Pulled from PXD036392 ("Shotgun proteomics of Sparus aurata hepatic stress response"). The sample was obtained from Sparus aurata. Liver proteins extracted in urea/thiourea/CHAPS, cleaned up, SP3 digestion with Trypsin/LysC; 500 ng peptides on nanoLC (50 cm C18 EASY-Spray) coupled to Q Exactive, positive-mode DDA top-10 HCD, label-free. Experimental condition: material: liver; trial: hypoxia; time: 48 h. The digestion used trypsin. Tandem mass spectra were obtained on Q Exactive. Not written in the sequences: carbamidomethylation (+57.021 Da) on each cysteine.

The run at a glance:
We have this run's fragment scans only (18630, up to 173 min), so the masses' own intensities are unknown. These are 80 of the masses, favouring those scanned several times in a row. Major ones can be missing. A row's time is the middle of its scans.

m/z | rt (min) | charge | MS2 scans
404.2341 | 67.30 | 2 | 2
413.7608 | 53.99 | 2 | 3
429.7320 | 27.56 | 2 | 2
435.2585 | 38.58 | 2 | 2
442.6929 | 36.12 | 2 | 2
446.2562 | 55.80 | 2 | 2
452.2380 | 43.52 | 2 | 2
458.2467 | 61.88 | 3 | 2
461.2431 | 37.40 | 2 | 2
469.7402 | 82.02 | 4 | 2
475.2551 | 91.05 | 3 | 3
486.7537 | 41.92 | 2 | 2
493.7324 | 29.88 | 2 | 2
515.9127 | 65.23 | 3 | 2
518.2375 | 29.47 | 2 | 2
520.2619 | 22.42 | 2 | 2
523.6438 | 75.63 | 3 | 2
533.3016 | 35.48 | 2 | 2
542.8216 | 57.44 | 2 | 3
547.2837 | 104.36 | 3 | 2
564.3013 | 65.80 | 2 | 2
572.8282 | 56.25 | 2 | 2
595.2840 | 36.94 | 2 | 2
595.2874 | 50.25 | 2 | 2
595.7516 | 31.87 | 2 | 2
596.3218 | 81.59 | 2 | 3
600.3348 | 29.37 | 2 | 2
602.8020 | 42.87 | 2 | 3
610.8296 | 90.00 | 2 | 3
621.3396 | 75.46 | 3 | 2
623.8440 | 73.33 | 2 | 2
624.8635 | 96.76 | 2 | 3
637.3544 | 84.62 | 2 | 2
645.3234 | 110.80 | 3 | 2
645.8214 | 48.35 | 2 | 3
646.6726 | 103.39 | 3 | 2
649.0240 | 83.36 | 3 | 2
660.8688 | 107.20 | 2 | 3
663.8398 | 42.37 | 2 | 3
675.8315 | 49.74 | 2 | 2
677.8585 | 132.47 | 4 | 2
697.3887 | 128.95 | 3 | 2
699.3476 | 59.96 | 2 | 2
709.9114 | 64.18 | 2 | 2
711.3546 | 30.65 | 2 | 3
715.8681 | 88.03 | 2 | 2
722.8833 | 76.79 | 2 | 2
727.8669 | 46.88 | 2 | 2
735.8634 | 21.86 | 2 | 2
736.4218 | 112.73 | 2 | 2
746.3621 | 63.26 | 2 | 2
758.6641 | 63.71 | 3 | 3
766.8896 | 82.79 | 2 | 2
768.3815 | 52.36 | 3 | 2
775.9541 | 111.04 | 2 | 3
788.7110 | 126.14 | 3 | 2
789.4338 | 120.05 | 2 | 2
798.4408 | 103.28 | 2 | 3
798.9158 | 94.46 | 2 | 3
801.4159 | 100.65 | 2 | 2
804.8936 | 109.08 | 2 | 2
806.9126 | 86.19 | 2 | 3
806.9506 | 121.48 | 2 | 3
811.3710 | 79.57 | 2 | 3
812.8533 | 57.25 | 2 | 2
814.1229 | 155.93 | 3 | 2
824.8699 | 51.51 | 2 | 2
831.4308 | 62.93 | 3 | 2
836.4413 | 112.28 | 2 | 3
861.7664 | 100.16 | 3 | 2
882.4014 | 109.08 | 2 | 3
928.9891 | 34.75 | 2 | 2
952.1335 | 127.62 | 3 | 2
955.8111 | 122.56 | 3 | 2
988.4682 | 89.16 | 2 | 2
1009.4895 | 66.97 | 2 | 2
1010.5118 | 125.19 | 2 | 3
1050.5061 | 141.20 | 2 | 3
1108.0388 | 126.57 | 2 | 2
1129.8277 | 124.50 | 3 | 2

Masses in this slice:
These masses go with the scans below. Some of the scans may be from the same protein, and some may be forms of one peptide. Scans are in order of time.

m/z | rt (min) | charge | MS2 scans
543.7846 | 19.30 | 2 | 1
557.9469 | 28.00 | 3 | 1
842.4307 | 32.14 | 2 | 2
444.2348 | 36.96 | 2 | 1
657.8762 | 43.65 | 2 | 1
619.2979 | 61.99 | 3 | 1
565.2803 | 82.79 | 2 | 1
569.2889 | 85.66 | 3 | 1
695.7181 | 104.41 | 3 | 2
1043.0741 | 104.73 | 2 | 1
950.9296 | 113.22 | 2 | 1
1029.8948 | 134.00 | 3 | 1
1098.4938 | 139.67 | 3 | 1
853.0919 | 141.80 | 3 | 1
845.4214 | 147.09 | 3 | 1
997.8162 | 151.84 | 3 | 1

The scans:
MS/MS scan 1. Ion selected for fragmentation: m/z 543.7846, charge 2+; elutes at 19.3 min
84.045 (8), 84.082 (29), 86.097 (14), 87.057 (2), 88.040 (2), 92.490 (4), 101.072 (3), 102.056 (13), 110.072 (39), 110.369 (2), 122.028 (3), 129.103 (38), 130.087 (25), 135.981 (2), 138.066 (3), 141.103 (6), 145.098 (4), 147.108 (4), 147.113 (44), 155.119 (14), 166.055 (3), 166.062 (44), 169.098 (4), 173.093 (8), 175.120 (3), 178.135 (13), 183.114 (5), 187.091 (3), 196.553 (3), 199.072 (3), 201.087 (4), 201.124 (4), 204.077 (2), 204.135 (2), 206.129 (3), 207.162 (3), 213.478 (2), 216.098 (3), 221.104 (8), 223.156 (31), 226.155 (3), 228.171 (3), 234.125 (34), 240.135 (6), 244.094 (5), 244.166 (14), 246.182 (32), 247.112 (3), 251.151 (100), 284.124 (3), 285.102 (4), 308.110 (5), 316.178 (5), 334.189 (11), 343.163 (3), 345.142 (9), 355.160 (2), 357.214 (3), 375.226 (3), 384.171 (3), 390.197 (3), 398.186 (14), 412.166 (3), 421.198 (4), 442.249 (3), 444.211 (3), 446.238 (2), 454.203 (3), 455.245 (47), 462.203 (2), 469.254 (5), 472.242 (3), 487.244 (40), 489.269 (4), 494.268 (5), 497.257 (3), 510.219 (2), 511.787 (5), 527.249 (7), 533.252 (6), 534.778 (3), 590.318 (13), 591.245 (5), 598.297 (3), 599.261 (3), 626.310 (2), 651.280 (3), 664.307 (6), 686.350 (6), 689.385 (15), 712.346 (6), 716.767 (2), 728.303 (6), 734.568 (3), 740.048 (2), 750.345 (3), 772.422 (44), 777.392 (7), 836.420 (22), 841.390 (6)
Assignment: LHM[Oxidation]VTNEVK
Confidence in the match: very high, 99%
Source protein: ATP synthase subunit b (ATP5PB, A0A671TKW0)
Assigned peaks:
251.151: b2
455.245: y8-CH4SO++
772.422: y7-CH4SO
147.113: y1
487.244: y8++
110.072: H immonium
129.103: y1-H2O
246.182: y2
223.156: a2
84.082: K-NH3 immonium
130.087: y1-NH3
836.420: y7
689.385: y6
86.097: L/I immonium
398.186: b3
590.318: y5
102.056: E immonium
334.189: b3-CH4SO
345.142: TNE internal
84.045: E-H2O immonium
777.392: b7-CH4SO
712.346: b6
841.390: b7
511.787: p-CH4SO++
183.114: VT-H2O internal
244.094: NE internal
489.269: y4
421.198: b7++
201.124: VT internal
285.102: HM[Oxidation] internal
444.211: VTNE internal
497.257: b4
384.171: HM[Oxidation]V internal
216.098: TN internal
534.778: p-H2O++
357.214: y3-H2O
228.171: y2-H2O
343.163: NEV internal
247.112: M[Oxidation]V internal
472.242: y4-NH3
375.226: y3
87.057: N immonium
462.203: M[Oxidation]VTN internal

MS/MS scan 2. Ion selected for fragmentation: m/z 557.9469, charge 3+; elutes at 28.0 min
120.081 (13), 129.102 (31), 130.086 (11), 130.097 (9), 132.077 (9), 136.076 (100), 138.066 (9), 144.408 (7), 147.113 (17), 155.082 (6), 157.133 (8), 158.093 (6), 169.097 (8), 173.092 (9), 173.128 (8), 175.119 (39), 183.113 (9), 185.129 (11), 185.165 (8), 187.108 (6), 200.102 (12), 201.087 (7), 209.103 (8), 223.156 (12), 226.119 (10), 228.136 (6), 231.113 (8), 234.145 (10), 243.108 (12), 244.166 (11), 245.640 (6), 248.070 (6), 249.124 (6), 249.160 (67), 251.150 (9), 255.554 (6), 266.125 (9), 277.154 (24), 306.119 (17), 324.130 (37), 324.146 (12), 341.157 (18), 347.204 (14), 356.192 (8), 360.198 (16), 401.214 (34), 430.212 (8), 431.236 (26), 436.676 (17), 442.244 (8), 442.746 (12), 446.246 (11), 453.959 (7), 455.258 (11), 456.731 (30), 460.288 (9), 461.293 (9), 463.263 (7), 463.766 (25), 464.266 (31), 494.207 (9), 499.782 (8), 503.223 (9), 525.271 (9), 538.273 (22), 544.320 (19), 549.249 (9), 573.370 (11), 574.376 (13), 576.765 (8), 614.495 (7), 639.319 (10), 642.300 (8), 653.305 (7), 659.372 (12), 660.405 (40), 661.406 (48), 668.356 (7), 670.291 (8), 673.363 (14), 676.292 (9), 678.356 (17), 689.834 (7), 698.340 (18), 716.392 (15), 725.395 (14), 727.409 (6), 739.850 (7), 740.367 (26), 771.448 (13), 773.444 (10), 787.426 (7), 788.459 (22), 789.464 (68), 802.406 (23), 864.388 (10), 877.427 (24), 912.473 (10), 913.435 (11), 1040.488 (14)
Assignment: LYLNQYHTTHPER
Confidence in the match: very high, 99%
Source protein: GDP-mannose pyrophosphorylase Aa (GMPPA, A0A671XKA4)
Assigned peaks:
136.076: Y immonium
249.160: a2
175.119: y1
401.214: y3
740.367: y6
877.427: y7
277.154: b2
538.273: y4
698.340: y11++
1040.488: y8
639.319: y5
503.223: YHTT internal
356.192: LNQ internal
430.212: y7-H2O++
689.834: y11-NH3++
158.093: y1-NH3

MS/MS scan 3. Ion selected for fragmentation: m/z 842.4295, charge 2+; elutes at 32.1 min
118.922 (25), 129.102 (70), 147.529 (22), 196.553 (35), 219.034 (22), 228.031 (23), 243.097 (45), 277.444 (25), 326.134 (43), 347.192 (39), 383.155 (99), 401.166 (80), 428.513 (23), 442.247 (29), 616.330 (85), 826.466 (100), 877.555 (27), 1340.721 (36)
Assignment: [Acetyl]-AETGAGGSGKPLPTAAEK
Confidence in the match: high, 90%
Source protein: Cytochrome c oxidase assembly factor 3 (LOC115578007, A0A671X0Y7)
Assigned peaks:
826.466: y8
383.155: b4-H2O
616.330: y6
401.166: b4
129.102: y1-H2O
243.097: b2
326.134: b3-H2O
347.192: y3
1340.721: y15

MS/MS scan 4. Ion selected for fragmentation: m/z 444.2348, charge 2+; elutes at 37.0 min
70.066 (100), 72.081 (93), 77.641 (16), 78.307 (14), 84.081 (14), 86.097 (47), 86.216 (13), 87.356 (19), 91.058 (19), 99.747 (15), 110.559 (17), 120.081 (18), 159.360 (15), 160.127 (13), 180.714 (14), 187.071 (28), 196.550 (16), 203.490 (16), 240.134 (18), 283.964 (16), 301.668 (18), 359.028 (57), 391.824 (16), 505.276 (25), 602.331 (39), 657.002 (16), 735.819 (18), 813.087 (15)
Assignment: EGVPPGFGK
Confidence in the match: high, 90%
Source protein: Dimethylglycine dehydrogenase, mitochondrial (DMGDH, A0A671VKX2)
Assigned peaks:
70.066: P immonium
72.081: V immonium
602.331: y6
187.071: b2
505.276: y5
120.081: F immonium
301.668: y6++
84.081: K-NH3 immonium

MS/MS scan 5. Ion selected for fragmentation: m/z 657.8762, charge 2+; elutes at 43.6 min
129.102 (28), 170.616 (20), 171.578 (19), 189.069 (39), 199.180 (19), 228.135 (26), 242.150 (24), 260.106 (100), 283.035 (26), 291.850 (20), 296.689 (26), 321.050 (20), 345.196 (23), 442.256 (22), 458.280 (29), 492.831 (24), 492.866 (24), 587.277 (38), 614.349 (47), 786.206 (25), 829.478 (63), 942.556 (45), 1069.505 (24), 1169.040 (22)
Assignment: MGALISKPQLEK
Confidence in the match: high, 90%
Source protein: Aldehyde dehydrogenase 9 family, member A1a, tandem duplicate 1 (ALDH9A1, A0A671UY79)
Assigned peaks:
260.106: b3
829.478: y7
614.349: y5
942.556: y8
189.069: b2
129.102: y1-H2O
242.150: GAL internal

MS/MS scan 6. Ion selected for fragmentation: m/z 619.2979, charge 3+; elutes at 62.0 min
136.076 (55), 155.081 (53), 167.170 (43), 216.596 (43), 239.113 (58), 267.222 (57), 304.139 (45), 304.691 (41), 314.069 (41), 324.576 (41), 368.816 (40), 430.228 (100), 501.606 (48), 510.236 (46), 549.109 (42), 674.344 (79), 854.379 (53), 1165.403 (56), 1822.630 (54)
Assignment: THWHVTEQYMIGPEK
Confidence in the match: high, 90%
Source protein: Dimethylglycine dehydrogenase, mitochondrial (DMGDH, A0A671VKX2)
Assigned peaks:
430.228: y4
674.344: y6
239.113: b2
136.076: Y immonium
510.236: b8++

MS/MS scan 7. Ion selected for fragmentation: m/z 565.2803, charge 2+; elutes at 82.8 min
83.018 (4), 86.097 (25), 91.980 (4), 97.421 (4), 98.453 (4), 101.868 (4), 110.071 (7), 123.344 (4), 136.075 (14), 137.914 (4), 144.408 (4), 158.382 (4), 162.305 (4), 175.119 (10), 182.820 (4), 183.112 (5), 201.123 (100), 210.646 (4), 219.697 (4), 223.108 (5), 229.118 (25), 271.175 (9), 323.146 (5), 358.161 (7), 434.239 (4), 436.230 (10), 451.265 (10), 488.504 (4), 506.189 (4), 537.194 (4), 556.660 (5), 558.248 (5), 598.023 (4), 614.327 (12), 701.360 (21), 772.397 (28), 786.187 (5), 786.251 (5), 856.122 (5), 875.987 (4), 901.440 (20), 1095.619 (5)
Assignment: DLEASYYLR
Confidence in the match: very high, 99%
Source protein: Dimethylglycine dehydrogenase, mitochondrial (DMGDH, A0A671VKX2)
Assigned peaks:
201.123: a2
772.397: y6
86.097: L/I immonium
229.118: b2
701.360: y5
901.440: y7
136.075: Y immonium
614.327: y4
175.119: y1
451.265: y3
271.175: y2-NH3
358.161: b3
434.239: y3-NH3

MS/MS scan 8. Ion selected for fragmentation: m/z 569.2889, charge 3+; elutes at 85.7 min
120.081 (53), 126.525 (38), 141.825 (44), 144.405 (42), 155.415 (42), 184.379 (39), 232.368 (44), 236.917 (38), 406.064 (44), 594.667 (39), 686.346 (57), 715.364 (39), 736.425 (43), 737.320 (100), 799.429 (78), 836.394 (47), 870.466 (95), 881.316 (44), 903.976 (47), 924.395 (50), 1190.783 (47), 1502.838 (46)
Assignment: TIRDEALAVMDQSTR
Confidence in the match: high, 90%
Source protein: Un-named hu7910 (A0A671WG63)
Assigned peaks:
737.320: y6
870.466: b8
799.429: b7
686.346: b6
836.394: y7

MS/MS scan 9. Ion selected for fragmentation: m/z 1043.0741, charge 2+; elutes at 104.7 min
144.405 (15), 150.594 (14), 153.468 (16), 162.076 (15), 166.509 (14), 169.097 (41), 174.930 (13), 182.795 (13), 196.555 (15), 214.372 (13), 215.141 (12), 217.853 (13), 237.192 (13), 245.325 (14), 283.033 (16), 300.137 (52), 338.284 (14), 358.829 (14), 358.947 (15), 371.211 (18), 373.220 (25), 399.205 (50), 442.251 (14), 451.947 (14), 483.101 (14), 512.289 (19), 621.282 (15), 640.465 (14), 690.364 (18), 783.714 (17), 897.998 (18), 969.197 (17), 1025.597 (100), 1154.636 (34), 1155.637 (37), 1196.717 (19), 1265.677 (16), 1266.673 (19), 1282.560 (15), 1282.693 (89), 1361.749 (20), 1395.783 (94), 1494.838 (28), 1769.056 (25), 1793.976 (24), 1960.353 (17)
Assignment: KYPAMVIQEPLVLTEPTR
Confidence in the match: high, 90%
Source protein: Dimethylglycine dehydrogenase, mitochondrial (DMGDH, A0A671VKX2)
Assigned peaks:
1025.597: y9
1395.783: y12
1282.693: y11
300.137: PAM internal
399.205: PAMV internal
169.097: PA internal
1155.637: y10 isotope
1154.636: y10
1494.838: y13
373.220: y3
1793.976: y16
1266.673: y11-NH3 isotope
512.289: PAMVI internal
371.211: b3-H2O
690.364: b6
1265.677: y11-NH3

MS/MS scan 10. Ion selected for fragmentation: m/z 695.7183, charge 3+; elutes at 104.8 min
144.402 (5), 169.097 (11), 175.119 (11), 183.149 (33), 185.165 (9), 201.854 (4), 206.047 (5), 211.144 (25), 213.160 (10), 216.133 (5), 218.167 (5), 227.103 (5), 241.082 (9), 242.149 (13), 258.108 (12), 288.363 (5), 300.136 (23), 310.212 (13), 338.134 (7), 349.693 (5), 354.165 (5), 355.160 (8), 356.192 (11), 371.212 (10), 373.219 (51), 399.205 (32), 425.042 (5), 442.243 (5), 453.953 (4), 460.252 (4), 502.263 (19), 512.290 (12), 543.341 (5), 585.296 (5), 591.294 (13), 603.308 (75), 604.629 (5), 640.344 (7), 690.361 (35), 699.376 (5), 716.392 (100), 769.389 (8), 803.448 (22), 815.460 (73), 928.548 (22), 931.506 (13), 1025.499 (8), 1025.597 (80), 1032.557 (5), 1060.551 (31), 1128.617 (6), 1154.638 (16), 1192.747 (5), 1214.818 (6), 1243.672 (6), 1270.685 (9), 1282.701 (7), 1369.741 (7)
The same neutral mass as scan 9, in a different charge state and at about the same time. Recurring here: scan 9's b6, y3, y9, y10 and y11.
Assignment: KYPAMVIQEPLVLTEPTR
Confidence in the match: very high, 99%
Source protein: Dimethylglycine dehydrogenase, mitochondrial (DMGDH, A0A671VKX2)
Assigned peaks:
716.392: y6
1025.597: y9
603.308: y5
815.460: y7
373.219: y3
690.361: b6
183.149: PL-CO internal
399.205: PAMV internal
1060.551: b9
211.144: PL internal
300.136: PAM internal
928.548: y8
803.448: b7
502.263: y4
1154.638: y10
242.149: IQ internal
931.506: b8
310.212: PLV internal
591.294: b5
258.108: QE internal
512.290: PAMVI internal
175.119: y1
169.097: PA internal
356.192: y3-NH3
371.212: b3-H2O
213.160: VI internal
185.165: VI-CO internal
1270.685: b11
355.160: QEP internal
1369.741: b12
640.344: PAMVIQ internal
1282.701: y11
585.296: y5-H2O
442.243: b4-H2O
1032.557: a9
349.693: y6-H2O++
227.103: EP internal
699.376: y6-NH3
460.252: b4

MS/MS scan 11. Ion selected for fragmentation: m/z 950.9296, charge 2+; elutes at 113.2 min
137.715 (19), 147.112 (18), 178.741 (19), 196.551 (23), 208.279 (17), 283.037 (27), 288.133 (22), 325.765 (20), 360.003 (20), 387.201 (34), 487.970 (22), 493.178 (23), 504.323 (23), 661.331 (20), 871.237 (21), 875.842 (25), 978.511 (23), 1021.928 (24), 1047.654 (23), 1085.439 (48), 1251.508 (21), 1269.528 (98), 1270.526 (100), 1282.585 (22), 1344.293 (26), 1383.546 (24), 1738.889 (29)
Assignment: not identified

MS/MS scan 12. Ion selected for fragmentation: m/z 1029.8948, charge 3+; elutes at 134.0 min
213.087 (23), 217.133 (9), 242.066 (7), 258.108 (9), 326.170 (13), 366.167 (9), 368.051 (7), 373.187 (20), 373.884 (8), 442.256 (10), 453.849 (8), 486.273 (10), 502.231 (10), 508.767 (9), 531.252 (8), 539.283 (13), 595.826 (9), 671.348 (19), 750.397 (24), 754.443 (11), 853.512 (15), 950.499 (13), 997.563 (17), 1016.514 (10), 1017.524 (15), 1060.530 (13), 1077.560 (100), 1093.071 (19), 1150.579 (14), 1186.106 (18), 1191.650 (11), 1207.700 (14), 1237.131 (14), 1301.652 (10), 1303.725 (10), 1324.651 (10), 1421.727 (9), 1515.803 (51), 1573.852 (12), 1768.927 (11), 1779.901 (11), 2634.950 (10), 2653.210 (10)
Assignment: KADIINVVSGPITYTPDLLPMVGPHQGVR
Confidence in the match: high, 90%
Source protein: Dimethylglycine dehydrogenase, mitochondrial (DMGDH, A0A671VKX2)
Assigned peaks:
1077.560: y10
1515.803: y14
750.397: y7
213.087: PD internal
997.563: b10
853.512: b8
1207.700: b12
1060.530: y10-NH3
326.170: PDL internal
539.283: y10++
754.443: b7
1779.901: y16
1303.725: y12
595.826: y11++
366.167: TYT internal

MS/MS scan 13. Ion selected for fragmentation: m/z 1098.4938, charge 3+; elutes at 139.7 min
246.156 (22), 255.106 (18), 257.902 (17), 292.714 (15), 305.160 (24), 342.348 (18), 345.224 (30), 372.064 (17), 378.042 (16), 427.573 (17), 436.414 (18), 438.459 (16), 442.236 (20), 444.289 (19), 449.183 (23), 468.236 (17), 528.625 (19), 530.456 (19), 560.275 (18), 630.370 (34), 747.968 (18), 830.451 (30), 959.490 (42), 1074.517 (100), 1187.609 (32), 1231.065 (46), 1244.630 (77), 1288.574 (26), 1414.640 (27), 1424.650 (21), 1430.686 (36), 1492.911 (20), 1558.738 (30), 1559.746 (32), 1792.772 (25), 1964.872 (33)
Assignment: GGAFDGTLDGPFGHGYGEGAGEGIDEAEWVVAR
Confidence in the match: high, 90%
Source protein: EH-domain containing 3 (EHD3, A0A671X5F6)
Assigned peaks:
1074.517: y9
1244.630: y11
959.490: y8
1430.686: y13
630.370: y5
1964.872: y19
1187.609: y10
1559.746: y15 isotope
345.224: y3
830.451: y7
1558.738: y15
1414.640: y28-H2O++
1792.772: b19
246.156: y2
444.289: y4

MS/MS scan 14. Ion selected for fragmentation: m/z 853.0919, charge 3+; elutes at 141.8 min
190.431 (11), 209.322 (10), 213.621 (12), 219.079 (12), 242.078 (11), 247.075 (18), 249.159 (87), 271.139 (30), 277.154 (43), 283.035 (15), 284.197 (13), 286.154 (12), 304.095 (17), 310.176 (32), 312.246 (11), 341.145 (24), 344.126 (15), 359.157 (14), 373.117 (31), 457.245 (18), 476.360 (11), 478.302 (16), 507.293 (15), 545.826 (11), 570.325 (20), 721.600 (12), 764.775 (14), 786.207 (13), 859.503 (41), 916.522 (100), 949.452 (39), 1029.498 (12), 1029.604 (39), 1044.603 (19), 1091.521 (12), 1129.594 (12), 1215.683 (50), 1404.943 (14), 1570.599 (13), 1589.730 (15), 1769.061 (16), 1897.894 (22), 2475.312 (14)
Assignment: IYVGNLPMDVQERDIEDLFYK
Confidence in the match: high, 90%
Source protein: Serine/arginine-rich splicing factor 9 (SRSF9, A0A671XML5)
Assigned peaks:
249.159: a2
277.154: b2
949.452: y15++
310.176: y2
271.139: VGN internal
1897.894: y15
570.325: y4
457.245: y3
344.126: PMD internal
1091.521: y18++
Likely interfering peptide: MDGSVWLGPNAVLAFK/2 at m/z 852.94, with b2 247.075, b3 304.095, y4 478.302, y8 859.503, y9 916.522, y10 1029.604, y11 1215.683

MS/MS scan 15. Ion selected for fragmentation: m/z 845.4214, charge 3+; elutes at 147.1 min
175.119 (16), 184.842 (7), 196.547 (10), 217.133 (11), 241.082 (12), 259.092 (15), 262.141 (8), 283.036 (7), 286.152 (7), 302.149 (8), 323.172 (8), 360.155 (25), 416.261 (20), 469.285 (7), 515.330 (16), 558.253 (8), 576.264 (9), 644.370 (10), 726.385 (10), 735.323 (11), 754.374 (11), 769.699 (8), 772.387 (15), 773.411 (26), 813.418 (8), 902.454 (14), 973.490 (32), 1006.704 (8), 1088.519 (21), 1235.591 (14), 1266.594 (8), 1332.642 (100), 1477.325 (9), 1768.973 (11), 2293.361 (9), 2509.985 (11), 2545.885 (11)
Assignment: EEIFGPVMSVLPFDAEEEVIQR
Confidence in the match: very high, 99%
Source protein: Aldehyde dehydrogenase 9 family, member A1a, tandem duplicate 1 (ALDH9A1, A0A671UY79)
Assigned peaks:
1332.642: y11
973.490: y8
773.411: y6
360.155: PFD internal
1088.519: y9
416.261: y3
515.330: y4
175.119: y1
772.387: b7
259.092: b2
902.454: y7
1235.591: y10
241.082: b2-H2O
754.374: b7-H2O
644.370: y5
576.264: b5
302.149: FGP internal
558.253: b5-H2O
286.152: y2-NH3

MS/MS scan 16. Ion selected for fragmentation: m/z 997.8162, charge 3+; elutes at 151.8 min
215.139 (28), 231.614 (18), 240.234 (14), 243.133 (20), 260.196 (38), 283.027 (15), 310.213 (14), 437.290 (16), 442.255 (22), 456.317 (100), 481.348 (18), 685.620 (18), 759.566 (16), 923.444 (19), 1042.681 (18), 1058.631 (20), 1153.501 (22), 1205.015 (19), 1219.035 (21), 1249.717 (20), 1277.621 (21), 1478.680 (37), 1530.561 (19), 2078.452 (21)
Assignment: ELFESDLDRIMEHVEMAMEMVPVLK
Confidence in the match: high, 90%
Source protein: Dimethylglycine dehydrogenase, mitochondrial (DMGDH, A0A671VKX2)
Assigned peaks:
456.317: y4
260.196: y2
1478.680: b12
215.139: a2
1153.501: b19++
1277.621: y11
1219.035: b20++
243.133: b2
310.213: PVL internal

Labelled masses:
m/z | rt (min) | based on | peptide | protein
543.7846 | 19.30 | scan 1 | LHM[Oxidation]VTNEVK | ATP5PB
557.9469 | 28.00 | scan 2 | LYLNQYHTTHPER | GMPPA
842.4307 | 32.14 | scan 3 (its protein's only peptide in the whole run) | [Acetyl]-AETGAGGSGKPLPTAAEK | Cytochrome c oxidase assembly factor 3 (A0A671X0Y7) (rests on one peptide)
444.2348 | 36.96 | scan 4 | EGVPPGFGK | DMGDH
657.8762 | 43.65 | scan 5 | MGALISKPQLEK | ALDH9A1
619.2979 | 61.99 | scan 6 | THWHVTEQYMIGPEK | DMGDH
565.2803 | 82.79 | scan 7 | DLEASYYLR | DMGDH
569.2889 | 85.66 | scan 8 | TIRDEALAVMDQSTR | Un-named hu7910 (A0A671WG63)
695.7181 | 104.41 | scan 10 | KYPAMVIQEPLVLTEPTR | DMGDH
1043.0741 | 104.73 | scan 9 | KYPAMVIQEPLVLTEPTR | DMGDH
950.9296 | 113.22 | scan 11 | not assigned | -
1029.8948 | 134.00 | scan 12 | KADIINVVSGPITYTPDLLPMVGPHQGVR | DMGDH
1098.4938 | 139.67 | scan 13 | GGAFDGTLDGPFGHGYGEGAGEGIDEAEWVVAR | EHD3
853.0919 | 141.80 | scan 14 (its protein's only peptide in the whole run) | IYVGNLPMDVQERDIEDLFYK | SRSF9 (rests on one peptide)
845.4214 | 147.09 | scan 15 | EEIFGPVMSVLPFDAEEEVIQR | ALDH9A1
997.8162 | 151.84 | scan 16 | ELFESDLDRIMEHVEMAMEMVPVLK | DMGDH

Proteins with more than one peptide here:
- Scans 4, 6, 7, 9, 10, 12 and 16: 6 peptides of Dimethylglycine dehydrogenase, mitochondrial (DMGDH, A0A671VKX2). These scans cover residues 159-173, 298-306, 332-394 and 842-859 of its 870 residues.
- Scans 5 and 15: 2 peptides of Aldehyde dehydrogenase 9 family, member A1a, tandem duplicate 1 (ALDH9A1, A0A671UY79). These scans cover residues 461-472 and 524-545 of its 628 residues.